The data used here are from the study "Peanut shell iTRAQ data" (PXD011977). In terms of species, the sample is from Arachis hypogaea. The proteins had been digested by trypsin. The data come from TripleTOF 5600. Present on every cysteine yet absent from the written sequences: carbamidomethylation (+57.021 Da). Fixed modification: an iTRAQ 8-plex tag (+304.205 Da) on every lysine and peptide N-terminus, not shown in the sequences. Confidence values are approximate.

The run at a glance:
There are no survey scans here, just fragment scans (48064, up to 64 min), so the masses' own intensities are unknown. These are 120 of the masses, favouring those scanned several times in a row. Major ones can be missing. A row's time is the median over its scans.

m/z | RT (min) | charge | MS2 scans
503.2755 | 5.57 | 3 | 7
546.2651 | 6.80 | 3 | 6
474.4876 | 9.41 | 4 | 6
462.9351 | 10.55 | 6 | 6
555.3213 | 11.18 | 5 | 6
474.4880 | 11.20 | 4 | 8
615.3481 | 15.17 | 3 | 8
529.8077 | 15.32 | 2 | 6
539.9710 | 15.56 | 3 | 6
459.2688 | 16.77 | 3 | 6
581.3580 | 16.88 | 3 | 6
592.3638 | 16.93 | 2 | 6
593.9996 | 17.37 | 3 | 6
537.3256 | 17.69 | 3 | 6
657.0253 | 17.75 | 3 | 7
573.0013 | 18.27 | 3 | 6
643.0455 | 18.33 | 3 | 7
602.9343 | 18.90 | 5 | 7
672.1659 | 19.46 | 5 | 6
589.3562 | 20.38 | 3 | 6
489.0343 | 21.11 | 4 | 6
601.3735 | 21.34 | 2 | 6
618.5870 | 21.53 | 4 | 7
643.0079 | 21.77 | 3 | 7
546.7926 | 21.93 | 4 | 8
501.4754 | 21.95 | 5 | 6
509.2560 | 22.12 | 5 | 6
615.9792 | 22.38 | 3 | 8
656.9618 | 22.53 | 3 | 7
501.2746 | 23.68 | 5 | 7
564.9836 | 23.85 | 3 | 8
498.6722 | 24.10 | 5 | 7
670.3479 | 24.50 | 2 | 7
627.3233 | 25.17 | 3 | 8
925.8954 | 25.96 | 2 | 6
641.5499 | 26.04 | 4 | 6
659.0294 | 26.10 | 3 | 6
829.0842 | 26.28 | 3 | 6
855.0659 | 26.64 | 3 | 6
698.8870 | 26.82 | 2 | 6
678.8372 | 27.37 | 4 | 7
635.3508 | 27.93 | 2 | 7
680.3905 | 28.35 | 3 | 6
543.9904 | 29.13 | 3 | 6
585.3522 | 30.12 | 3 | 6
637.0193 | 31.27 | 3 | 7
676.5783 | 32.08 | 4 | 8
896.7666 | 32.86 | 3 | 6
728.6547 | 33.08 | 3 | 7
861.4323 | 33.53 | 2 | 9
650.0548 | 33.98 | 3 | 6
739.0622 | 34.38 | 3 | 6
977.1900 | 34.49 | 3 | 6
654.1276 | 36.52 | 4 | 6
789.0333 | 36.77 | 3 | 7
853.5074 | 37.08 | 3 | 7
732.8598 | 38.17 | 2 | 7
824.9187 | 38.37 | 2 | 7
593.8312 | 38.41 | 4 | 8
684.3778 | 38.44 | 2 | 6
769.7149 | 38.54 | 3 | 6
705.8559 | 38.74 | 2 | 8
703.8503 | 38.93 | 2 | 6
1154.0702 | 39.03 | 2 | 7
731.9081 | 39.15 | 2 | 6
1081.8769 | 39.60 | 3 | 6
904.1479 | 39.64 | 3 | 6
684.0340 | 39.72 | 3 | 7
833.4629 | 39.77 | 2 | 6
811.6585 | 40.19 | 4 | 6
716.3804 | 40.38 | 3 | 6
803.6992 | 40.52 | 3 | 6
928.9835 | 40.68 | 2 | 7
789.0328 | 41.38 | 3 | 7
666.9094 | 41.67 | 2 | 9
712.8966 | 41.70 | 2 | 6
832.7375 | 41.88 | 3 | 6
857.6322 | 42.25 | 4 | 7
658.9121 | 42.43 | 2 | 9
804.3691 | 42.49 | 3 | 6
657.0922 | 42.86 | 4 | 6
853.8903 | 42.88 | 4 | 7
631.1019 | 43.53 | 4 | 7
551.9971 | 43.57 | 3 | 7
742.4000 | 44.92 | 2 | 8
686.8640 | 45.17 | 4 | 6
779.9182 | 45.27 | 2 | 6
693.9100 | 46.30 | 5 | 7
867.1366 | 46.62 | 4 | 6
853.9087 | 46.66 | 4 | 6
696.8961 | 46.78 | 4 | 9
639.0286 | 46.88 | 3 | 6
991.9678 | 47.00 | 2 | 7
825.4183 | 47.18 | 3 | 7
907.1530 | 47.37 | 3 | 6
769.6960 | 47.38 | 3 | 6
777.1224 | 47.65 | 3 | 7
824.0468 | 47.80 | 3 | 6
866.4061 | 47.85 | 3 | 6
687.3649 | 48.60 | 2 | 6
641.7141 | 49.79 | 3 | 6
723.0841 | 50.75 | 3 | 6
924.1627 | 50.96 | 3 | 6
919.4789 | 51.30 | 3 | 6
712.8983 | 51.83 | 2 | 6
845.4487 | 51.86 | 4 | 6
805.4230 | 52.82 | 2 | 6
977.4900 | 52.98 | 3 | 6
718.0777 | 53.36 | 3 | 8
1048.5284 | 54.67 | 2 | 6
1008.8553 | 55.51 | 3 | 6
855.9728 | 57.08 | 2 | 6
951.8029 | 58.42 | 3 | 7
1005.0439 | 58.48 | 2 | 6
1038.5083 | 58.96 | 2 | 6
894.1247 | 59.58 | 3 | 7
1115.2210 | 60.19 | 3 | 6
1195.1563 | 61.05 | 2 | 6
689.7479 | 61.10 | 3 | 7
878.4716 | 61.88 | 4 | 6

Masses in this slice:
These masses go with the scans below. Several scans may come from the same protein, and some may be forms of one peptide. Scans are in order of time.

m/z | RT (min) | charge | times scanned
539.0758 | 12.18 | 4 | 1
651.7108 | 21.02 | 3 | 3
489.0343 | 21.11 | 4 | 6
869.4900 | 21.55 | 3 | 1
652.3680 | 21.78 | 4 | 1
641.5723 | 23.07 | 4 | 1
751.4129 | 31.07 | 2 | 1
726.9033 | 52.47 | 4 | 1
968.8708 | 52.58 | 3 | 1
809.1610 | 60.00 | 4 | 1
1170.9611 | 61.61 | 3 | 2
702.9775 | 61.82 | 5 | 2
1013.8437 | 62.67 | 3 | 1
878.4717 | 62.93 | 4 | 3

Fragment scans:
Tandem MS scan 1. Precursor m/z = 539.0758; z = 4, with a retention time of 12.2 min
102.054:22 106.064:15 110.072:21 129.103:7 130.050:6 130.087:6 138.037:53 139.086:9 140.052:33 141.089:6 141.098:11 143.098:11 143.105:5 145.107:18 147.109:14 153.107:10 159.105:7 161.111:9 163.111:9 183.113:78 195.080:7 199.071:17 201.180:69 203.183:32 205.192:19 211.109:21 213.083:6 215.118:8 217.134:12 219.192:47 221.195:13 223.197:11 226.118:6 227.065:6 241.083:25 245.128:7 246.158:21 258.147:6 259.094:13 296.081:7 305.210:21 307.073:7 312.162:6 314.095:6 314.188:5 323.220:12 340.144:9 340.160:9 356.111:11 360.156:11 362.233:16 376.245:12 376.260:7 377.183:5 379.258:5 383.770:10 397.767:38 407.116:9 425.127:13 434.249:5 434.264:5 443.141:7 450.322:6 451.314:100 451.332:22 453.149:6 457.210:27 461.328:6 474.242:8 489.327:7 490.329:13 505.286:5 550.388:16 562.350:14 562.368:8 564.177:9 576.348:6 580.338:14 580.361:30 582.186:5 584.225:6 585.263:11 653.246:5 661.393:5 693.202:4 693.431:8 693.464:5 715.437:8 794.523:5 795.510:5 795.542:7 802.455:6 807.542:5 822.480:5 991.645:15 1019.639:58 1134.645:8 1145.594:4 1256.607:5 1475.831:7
Likeliest peptide: GKPQPPFDQVK
How sure: 99%
From: IBB domain-containing protein (Ahy_A09g044801, A0A445BKU3)
Matched peaks:
451.314,y1
1019.639,b4
397.767,b2++
305.210,intact tag
550.388,y2
362.233,b1
991.645,a4
1134.645,y7
1475.831,b8
802.455,b9++
794.523,b2

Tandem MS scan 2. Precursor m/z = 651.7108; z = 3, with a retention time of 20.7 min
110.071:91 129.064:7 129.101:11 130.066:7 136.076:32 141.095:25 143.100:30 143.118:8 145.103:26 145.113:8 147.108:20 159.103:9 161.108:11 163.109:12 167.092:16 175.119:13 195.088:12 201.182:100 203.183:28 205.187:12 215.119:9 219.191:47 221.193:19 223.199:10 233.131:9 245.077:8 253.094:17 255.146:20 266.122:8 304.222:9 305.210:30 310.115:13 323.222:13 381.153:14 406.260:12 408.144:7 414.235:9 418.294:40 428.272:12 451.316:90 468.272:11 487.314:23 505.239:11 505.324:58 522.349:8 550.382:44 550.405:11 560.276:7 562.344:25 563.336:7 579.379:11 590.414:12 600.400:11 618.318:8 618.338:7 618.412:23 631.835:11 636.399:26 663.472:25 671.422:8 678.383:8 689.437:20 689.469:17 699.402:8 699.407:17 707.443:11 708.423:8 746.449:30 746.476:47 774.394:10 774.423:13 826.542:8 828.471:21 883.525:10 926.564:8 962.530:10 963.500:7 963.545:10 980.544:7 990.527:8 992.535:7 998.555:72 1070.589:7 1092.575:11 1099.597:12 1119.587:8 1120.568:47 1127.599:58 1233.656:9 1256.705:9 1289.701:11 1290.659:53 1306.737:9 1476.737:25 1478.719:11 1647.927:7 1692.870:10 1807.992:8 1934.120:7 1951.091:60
Likeliest peptide: ISLAGHDEYIVK
How sure: 99%
From: Ketol-acid reductoisomerase, chloroplastic (Ahy_A08g039902, A0A445BXM8)
Matched peaks:
110.071,immonium H
451.316,y1
998.555,b7
505.324,b2
1127.599,b8
1290.659,b9
746.476,b5
550.382,y2
418.294,b1
136.076,immonium Y
305.210,intact tag
663.472,y3
487.314,b2-H2O
618.412,b3
689.437,b4
381.153,AGHD internal
310.115,GHD internal
590.414,a3
1099.597,a8
600.400,b3-H2O
883.525,b6
826.542,y4
266.122,AGH internal
980.544,b7-H2O
1070.589,y6

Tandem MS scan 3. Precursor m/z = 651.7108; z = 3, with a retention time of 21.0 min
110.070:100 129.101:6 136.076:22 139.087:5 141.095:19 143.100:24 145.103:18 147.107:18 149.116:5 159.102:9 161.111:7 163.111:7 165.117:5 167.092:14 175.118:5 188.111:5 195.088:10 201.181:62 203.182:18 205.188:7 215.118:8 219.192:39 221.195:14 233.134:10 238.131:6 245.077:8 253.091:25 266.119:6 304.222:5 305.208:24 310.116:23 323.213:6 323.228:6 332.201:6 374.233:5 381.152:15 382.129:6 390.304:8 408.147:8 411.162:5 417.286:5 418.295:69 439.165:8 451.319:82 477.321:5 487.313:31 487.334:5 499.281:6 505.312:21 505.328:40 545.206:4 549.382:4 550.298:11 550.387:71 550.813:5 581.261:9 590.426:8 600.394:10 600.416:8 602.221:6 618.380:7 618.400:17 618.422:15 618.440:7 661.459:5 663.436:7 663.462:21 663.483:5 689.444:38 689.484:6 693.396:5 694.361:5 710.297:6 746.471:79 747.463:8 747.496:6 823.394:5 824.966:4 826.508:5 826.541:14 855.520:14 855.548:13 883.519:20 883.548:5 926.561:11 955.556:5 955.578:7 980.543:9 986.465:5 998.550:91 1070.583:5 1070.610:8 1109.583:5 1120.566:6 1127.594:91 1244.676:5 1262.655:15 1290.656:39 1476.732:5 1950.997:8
The same precursor as scan 2 and at about the same time. The peaks in common include scan 2's b7, b8, b9, y1, y2, y3, y4 and y6.
Likeliest peptide: ISLAGHDEYIVK
How sure: 99%
From: Ketol-acid reductoisomerase, chloroplastic (Ahy_A08g039902, A0A445BXM8)
Matched peaks:
110.070,immonium H
1127.594,b8
998.550,b7
451.319,y1
746.471,b5
550.387,y2
418.295,b1
505.328,b2
1290.656,b9
689.444,b4
487.313,b2-H2O
253.091,HD internal
310.116,GHD internal
136.076,immonium Y
663.462,y3
883.519,b6
381.152,AGHD internal
618.422,b3
167.092,GH-CO internal
826.541,y4
195.088,GH internal
600.394,b3-H2O
980.543,b7-H2O
390.304,a1
590.426,a3
245.077,DE internal
1070.610,y6
955.578,y5
661.459,a4
1109.583,b8-H2O

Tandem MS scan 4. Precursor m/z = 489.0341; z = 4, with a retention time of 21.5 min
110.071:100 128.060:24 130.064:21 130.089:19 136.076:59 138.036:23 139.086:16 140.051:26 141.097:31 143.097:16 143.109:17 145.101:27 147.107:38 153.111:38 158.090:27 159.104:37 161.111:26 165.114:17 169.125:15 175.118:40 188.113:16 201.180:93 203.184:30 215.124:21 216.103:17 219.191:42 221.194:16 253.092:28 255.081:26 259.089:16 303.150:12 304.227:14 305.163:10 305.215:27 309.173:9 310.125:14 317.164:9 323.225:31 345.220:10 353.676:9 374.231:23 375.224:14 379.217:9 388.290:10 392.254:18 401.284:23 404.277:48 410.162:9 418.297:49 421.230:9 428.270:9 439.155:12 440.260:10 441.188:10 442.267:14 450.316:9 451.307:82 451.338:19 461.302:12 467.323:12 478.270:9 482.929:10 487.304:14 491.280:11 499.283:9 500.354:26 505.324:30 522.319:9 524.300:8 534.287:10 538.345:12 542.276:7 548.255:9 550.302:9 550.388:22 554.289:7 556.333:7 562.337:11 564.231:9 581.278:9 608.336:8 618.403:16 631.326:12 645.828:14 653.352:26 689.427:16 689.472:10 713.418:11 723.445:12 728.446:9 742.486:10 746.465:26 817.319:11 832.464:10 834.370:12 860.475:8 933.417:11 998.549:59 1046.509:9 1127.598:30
The same neutral mass as scan 2, in a different charge state. The peaks in common include scan 2's b1, b2, b3, b5, b7, b8, y1 and y2.
Likeliest peptide: ISLAGHDEYIVK
How sure: 99%
From: Ketol-acid reductoisomerase, chloroplastic (Ahy_A08g039902, A0A445BXM8)
Matched peaks:
110.071,immonium H
451.307,y1
136.076,immonium Y
998.549,b7
418.297,b1
505.324,b2
1127.598,b8
746.465,b5
550.388,y2
618.403,b3
645.828,b9++
442.267,b6++
439.155,GHDE internal
728.446,b5-H2O

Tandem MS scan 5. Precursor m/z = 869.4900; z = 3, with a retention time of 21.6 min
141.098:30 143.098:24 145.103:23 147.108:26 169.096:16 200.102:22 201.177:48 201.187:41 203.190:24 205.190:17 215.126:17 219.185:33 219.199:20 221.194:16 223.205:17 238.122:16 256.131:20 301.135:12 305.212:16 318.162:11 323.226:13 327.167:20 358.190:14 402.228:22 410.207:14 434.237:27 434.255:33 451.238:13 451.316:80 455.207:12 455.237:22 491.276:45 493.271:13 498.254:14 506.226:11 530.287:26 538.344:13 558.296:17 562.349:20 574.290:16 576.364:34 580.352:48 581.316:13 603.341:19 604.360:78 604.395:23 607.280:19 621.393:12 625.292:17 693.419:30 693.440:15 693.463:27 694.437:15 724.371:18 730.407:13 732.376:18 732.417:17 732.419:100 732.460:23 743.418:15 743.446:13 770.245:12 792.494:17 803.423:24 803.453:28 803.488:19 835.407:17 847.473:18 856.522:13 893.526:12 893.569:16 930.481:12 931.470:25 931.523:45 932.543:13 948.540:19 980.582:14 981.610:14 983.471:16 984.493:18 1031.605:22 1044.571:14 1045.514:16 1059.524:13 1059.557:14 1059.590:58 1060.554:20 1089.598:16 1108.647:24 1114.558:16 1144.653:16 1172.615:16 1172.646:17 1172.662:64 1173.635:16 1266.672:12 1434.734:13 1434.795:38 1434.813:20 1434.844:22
Likeliest peptide: EGLQAQQIPASAQSTVLEK
How sure: 99%
From: IBB domain-containing protein (Ahy_A09g044801, A0A445BKU3)
Matched peaks:
732.419,b4
451.316,y1
604.360,b3
1172.662,b8
580.352,y2
931.523,b6
491.276,b2
576.364,a3
434.255,b1
803.453,b5
1108.647,y7
256.131,PAS internal
562.349,y2-H2O
327.167,PASA internal
1434.813,y11
1144.653,a8
305.212,intact tag
893.569,y5
693.440,y3
980.582,y6
1059.557,b7

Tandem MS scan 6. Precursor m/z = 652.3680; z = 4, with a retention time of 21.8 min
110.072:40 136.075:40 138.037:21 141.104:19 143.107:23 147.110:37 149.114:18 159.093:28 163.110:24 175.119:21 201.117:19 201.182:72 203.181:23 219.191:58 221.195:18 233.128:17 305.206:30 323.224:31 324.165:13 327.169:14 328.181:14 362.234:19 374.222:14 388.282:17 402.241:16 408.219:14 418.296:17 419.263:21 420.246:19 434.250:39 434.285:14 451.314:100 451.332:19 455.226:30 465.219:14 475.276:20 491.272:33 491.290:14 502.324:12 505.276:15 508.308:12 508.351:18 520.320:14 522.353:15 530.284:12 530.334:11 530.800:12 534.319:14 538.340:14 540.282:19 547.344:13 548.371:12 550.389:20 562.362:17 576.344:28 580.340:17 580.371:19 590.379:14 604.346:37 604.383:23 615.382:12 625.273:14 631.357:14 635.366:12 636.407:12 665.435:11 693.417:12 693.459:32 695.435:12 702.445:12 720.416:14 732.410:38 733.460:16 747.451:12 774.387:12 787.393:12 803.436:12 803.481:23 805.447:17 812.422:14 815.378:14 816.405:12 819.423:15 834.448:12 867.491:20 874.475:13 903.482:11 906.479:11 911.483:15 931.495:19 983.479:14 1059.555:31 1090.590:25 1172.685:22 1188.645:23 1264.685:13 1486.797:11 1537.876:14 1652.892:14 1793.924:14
The same neutral mass as scan 5, at another charge and at about the same time. Recurring here: that scan's b1, b2, b4, b7 and y1.
Likeliest peptide: EGLQAQQIPASAQSTVLEK
How sure: 90%
From: IBB domain-containing protein (Ahy_A09g044801, A0A445BKU3)
Matched peaks:
451.314,y1
434.250,b1
732.410,b4
491.272,b2
1059.555,b7
931.495,b6
434.285,y1-NH3

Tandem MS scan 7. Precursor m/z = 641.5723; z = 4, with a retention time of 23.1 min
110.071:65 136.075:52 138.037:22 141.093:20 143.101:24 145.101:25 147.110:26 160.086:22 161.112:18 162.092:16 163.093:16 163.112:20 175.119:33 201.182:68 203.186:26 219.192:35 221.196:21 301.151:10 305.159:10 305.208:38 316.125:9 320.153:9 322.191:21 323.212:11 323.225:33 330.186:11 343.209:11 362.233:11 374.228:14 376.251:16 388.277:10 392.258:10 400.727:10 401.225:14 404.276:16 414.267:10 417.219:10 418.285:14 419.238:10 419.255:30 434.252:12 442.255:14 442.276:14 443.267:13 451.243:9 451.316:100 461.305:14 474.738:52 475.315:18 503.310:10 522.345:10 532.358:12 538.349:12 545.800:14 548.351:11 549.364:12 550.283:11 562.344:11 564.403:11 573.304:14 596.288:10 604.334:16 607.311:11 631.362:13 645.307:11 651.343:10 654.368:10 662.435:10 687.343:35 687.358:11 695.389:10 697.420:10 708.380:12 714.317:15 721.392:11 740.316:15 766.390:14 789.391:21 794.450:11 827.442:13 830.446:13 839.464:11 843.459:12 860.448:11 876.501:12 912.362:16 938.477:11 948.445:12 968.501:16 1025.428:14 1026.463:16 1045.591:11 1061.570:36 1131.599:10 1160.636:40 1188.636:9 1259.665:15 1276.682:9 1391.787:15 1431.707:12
Likeliest peptide: none found

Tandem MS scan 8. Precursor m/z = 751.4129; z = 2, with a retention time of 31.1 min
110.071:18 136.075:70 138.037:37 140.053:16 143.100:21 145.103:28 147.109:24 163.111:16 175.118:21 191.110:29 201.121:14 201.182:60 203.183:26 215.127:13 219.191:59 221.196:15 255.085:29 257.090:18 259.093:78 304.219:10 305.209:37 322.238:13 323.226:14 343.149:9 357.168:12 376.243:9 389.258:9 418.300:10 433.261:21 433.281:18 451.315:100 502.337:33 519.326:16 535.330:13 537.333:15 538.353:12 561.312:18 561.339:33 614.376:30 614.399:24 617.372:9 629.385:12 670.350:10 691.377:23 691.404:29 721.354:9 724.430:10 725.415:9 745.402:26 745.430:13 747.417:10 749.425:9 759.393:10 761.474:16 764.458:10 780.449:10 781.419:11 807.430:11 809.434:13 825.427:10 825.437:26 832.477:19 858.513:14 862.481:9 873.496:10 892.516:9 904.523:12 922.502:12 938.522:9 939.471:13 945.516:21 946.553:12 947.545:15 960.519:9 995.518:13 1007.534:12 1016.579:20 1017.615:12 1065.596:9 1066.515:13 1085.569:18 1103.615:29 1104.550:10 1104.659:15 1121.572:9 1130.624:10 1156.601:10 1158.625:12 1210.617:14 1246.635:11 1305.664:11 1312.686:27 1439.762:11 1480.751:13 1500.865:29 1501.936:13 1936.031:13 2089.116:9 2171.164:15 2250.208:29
Likeliest peptide: no confident match

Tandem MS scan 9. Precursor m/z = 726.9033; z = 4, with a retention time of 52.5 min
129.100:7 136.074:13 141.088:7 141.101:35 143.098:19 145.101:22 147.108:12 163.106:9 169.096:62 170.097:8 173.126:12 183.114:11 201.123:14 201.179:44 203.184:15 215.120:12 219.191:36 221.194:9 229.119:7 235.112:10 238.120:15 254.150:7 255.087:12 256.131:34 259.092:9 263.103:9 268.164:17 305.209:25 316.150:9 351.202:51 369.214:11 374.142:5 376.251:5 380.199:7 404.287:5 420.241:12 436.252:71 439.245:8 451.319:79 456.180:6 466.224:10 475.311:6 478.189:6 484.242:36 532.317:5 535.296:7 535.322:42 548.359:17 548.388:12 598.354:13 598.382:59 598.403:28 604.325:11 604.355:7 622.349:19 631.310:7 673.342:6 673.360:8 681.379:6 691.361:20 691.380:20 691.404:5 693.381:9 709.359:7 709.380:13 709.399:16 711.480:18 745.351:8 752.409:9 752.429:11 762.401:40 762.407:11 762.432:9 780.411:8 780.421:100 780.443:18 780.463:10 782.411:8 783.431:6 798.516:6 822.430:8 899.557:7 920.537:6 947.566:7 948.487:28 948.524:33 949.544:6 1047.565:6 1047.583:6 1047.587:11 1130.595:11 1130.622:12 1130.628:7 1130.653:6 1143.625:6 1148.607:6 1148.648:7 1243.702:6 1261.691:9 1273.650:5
Likeliest peptide: MVSSAPAVTLPASLDFNTSIFK
How sure: 99%
From: a variant or close relative of Ketol-acid reductoisomerase, chloroplastic (Ahy_A08g039902, A0A445BXM8)
Matched peaks:
780.421,b5
451.319,y1
436.252,b1
598.382,y2
535.322,b2
484.242,PASLD internal
256.131,SAP internal
948.524,b7
691.380,b4-H2O
622.349,b3
711.480,y3
268.164,PAV internal
238.120,SAP-H2O internal
709.380,b4
1130.622,b9-H2O
762.407,b5-H2O
369.214,PAVT internal
752.429,a5
316.150,SLD internal
1261.691,b10
631.310,PASLDF internal
1148.648,b9
604.355,b3-H2O
899.557,y5
1143.625,y7-NH3
798.516,y4
1243.702,b10-H2O
1047.583,b8

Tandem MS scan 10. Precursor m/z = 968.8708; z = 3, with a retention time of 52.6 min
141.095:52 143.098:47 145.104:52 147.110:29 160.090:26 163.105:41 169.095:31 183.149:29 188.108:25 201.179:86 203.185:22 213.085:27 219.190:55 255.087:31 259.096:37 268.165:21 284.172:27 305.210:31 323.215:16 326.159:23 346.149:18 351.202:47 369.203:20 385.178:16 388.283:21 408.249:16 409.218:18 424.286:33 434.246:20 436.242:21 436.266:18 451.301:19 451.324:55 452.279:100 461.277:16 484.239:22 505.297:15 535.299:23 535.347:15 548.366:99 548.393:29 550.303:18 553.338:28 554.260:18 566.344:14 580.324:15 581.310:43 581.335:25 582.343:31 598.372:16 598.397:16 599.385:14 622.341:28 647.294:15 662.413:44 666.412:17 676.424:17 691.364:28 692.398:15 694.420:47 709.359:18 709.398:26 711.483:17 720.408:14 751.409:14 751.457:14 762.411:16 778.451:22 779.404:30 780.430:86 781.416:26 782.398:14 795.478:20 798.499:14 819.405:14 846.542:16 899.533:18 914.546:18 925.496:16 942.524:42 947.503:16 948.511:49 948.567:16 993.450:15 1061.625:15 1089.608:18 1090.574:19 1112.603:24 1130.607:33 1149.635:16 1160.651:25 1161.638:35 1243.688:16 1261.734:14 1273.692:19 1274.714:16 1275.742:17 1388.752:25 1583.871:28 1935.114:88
Same neutral mass as scan 9, in a different charge state and at about the same time. Shared peaks include that scan's b5, b7, y1, y3 and y4.
Likeliest peptide: MVSSAPAVTLPASLDFNTSIFK
How sure: 99%
From: a variant or close relative of Ketol-acid reductoisomerase, chloroplastic (Ahy_A08g039902, A0A445BXM8)
Matched peaks:
780.430,b5
451.324,y1
948.511,b7
1130.607,b9-H2O
691.364,b4-H2O
709.398,b4
1388.752,y9
1160.651,y7
1089.608,y18-H2O++
899.533,y5
711.483,y3
598.397,y2
762.411,b5-H2O
1243.688,b10-H2O
1261.734,b10
798.499,y4

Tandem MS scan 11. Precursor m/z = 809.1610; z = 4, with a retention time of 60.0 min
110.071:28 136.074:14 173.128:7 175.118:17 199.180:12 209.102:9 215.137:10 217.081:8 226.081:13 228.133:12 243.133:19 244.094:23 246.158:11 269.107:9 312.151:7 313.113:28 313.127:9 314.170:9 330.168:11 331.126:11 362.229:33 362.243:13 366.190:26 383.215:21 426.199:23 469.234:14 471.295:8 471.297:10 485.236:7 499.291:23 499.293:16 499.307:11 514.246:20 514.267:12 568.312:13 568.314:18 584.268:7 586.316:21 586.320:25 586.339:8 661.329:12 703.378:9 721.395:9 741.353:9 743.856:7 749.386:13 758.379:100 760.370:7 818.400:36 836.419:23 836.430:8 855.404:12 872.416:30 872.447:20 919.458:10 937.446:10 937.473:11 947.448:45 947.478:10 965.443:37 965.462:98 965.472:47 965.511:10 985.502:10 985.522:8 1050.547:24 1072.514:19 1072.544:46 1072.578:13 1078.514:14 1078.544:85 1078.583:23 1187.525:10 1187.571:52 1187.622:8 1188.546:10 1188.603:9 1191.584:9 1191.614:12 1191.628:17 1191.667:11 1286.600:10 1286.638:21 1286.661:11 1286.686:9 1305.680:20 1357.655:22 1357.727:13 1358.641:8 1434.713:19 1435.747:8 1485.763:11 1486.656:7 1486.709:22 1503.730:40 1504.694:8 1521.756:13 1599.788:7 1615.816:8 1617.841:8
Likeliest peptide: GHSYSEIINESLIEAVDSLNPFMHAR
How sure: 99%
From: Ketol-acid reductoisomerase, chloroplastic (Ahy_A08g039902, A0A445BXM8)
Matched peaks:
758.379,y6
965.462,b6
1078.544,b7
1187.571,y10
1072.544,y9
947.448,b6-H2O
1503.730,b11-H2O
818.400,b5-H2O
362.229,b1
872.416,y7
110.071,immonium H
313.113,NES-H2O internal
366.190,y3-NH3
586.320,b3
1050.547,a7
244.094,NE internal
836.419,b5
1357.655,y12
1486.709,y13
1286.638,y11
383.215,y3
1305.680,b9
514.246,y4
243.133,EI internal
1434.713,b10
568.314,b3-H2O
175.118,y1
1191.628,b8
499.293,b2
136.074,immonium Y
749.386,b4
1521.756,b11
226.081,NE-H2O internal
855.404,y7-NH3
228.133,IN internal
661.329,y5
246.158,y2
331.126,NES internal
330.168,SEI internal
471.297,a2
215.137,EI-CO internal
985.502,y8
965.511,b15-H2O++
314.170,IEA internal
209.102,HA internal
269.107,MH internal
721.395,a4
741.353,y6-NH3
217.081,SE internal
1599.788,y14
743.856,y13++

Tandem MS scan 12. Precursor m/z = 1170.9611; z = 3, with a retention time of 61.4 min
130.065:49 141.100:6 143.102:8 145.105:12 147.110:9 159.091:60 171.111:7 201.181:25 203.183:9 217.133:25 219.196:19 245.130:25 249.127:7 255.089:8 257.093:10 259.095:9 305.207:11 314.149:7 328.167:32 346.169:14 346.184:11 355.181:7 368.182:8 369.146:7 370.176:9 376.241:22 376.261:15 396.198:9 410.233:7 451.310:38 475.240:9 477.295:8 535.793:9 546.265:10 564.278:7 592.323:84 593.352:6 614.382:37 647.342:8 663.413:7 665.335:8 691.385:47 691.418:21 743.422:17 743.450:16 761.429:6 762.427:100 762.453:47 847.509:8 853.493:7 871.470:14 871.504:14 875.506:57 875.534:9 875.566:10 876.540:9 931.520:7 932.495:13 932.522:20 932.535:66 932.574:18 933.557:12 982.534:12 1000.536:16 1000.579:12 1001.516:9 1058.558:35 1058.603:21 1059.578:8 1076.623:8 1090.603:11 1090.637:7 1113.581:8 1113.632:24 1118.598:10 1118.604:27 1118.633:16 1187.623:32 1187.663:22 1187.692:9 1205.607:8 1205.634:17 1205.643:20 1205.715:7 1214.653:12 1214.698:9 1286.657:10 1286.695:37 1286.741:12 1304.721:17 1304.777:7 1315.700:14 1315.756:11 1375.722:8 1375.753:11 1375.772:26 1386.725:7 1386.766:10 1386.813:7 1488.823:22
Likeliest peptide: ATDVALGWSVALGSPFTFATTLEQEYK
How sure: 99%
From: Ketol-acid reductoisomerase, chloroplastic (Ahy_A08g039902, A0A445BXM8)
Matched peaks:
762.427,b5
592.323,b3
932.535,b7
159.091,immonium W
875.506,b6
691.385,b4
451.310,y1
614.382,y2
1286.695,b10-H2O
1187.623,b9-H2O
1118.604,b8
217.133,PF-CO internal
245.130,PF internal
1488.823,b12
1205.643,b9
743.422,y3
1304.721,b10
1000.536,y5
871.470,y4
1315.700,y8
982.534,y5-H2O
1214.653,y7
1375.753,b11
477.295,b2
1059.578,y16-H2O++
171.111,VA internal
1386.725,y9
564.278,PFTFA internal

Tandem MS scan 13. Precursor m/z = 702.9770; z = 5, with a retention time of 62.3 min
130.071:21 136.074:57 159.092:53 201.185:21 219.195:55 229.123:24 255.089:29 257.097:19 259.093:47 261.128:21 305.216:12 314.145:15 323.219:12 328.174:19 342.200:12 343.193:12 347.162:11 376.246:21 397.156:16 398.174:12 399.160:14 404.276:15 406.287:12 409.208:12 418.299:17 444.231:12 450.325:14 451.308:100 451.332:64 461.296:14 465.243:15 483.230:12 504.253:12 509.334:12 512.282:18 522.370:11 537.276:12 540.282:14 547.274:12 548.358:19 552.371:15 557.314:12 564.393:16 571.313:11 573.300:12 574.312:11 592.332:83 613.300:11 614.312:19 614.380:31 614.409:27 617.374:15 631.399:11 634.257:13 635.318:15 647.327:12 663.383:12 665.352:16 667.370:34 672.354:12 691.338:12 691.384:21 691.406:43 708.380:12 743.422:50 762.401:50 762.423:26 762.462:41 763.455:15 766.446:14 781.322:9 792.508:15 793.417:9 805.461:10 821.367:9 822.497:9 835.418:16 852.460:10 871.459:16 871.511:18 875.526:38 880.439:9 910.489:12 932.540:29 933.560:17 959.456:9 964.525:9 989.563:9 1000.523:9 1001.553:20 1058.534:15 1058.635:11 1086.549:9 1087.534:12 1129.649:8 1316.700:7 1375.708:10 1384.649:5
The same neutral mass as scan 12, at another charge. Shared peaks include scan 12's b3, b4, b5, b6, b7, y2, y3 and y5.
Likeliest peptide: ATDVALGWSVALGSPFTFATTLEQEYK
How sure: 90%
From: Ketol-acid reductoisomerase, chloroplastic (Ahy_A08g039902, A0A445BXM8)
Matched peaks:
592.332,b3
136.074,immonium Y
159.092,immonium W
743.422,y3
875.526,b6
614.380,y2
932.540,b7
762.423,b5
691.384,b4
376.246,b1
557.314,y6++
574.312,b3-H2O
1000.523,y5

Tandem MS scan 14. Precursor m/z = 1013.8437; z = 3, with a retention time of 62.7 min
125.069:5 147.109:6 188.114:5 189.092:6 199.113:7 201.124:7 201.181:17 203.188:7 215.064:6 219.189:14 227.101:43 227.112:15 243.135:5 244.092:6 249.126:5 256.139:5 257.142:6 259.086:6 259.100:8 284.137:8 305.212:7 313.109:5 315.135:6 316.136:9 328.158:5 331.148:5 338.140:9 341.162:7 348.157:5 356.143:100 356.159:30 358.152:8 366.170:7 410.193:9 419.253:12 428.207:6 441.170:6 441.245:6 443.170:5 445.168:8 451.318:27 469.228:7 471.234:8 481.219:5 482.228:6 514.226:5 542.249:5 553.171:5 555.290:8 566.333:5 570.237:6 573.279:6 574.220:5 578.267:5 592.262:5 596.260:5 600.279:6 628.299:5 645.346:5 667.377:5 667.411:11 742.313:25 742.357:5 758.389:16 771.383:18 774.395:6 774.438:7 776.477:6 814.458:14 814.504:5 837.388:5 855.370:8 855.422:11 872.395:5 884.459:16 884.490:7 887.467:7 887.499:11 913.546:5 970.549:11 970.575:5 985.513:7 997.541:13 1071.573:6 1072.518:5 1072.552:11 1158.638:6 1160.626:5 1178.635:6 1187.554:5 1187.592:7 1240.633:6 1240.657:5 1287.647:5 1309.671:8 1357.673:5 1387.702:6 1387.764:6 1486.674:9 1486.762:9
Relative to scan 11, the neutral mass is about 194.11 Da lighter. Shared peaks include that scan's y6, y8, y9, y10 and y12. Moved by the same mass: scan 11's b7 to 884.459 (b5 here), b8 to 997.541 (b6 here), b10 to 1240.633 (b8 here).
Likeliest peptide: SYSEIINESLIEAVDSLNPFMHAR
How sure: 85%
From: Ketol-acid reductoisomerase, chloroplastic (Ahy_A08g039902, A0A445BXM8)
Matched peaks:
771.383,b4
758.389,y6
884.459,b5
997.541,b6
1072.552,y9
1309.671,b9-H2O
305.212,intact tag
985.513,y8
1240.633,b8
428.207,y7-NH3++
1187.554,y10
1357.673,y12

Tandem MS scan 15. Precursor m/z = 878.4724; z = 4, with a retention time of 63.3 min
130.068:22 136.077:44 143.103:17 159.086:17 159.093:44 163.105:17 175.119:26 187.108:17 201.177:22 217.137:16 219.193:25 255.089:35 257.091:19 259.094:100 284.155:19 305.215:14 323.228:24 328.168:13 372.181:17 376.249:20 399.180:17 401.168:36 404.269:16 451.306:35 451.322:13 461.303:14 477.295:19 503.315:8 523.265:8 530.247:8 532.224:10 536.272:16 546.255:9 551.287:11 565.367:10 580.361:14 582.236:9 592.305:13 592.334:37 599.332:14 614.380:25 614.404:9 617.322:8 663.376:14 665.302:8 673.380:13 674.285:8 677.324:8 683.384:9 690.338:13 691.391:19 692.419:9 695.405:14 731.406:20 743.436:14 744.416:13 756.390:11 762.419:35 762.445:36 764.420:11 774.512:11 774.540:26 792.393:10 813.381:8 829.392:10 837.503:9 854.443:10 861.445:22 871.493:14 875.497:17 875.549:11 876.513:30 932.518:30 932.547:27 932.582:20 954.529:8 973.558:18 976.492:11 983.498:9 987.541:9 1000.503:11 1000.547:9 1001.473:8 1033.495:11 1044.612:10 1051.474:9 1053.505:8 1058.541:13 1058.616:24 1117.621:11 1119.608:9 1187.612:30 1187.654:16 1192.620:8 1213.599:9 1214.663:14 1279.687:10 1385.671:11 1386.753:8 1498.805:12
The same neutral mass as scan 12, in a different charge state, but 2 min later. Shared peaks include that scan's b5, b6, b7, y1, y2, y3, y7 and y9.
Likeliest peptide: ATDVALGWSVALGSPFTFATTLEQEYK
How sure: 99%
From: Ketol-acid reductoisomerase, chloroplastic (Ahy_A08g039902, A0A445BXM8)
Matched peaks:
136.077,immonium Y
159.093,immonium W
592.334,b3
762.419,b5
932.547,b7
614.380,y2
376.249,b1
691.391,b4
477.295,b2
875.497,b6
1187.654,b9-H2O
1214.663,y7
305.215,intact tag
743.436,y3
871.493,y4
744.416,b5-H2O
673.380,b4-H2O
451.322,y1
854.443,y4-NH3
983.498,y14++
1386.753,y9

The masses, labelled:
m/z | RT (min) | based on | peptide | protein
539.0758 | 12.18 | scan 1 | GKPQPPFDQVK | IBB domain-containing protein (A0A445BKU3)
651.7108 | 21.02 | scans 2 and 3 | ISLAGHDEYIVK | Ketol-acid reductoisomerase, chloroplastic (A0A445BXM8)
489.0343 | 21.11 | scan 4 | ISLAGHDEYIVK | Ketol-acid reductoisomerase, chloroplastic (A0A445BXM8)
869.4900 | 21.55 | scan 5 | EGLQAQQIPASAQSTVLEK | IBB domain-containing protein (A0A445BKU3)
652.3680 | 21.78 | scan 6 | EGLQAQQIPASAQSTVLEK | IBB domain-containing protein (A0A445BKU3)
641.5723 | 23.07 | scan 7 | not assigned | -
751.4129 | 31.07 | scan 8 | not assigned | -
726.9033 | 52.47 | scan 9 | MVSSAPAVTLPASLDFNTSIFK | a variant or close relative of Ketol-acid reductoisomerase, chloroplastic (A0A445BXM8)
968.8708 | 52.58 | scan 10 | MVSSAPAVTLPASLDFNTSIFK | a variant or close relative of Ketol-acid reductoisomerase, chloroplastic (A0A445BXM8)
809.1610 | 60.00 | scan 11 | GHSYSEIINESLIEAVDSLNPFMHAR | Ketol-acid reductoisomerase, chloroplastic (A0A445BXM8)
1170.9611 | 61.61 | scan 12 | ATDVALGWSVALGSPFTFATTLEQEYK | Ketol-acid reductoisomerase, chloroplastic (A0A445BXM8)
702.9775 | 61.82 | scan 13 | ATDVALGWSVALGSPFTFATTLEQEYK | Ketol-acid reductoisomerase, chloroplastic (A0A445BXM8)
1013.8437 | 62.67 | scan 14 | SYSEIINESLIEAVDSLNPFMHAR | Ketol-acid reductoisomerase, chloroplastic (A0A445BXM8)
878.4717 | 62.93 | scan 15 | ATDVALGWSVALGSPFTFATTLEQEYK | Ketol-acid reductoisomerase, chloroplastic (A0A445BXM8)

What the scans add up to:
- Scans 1, 5 and 6: 2 peptides of IBB domain-containing protein (Ahy_A09g044801, A0A445BKU3). These scans cover residues 53-71 and 233-243 of its 1183 residues.
- Scans 2, 3, 4, 9, 10, 11, 12, 13, 14 and 15: 5 peptides of Ketol-acid reductoisomerase, chloroplastic (Ahy_A08g039902, A0A445BXM8) or of its close relatives.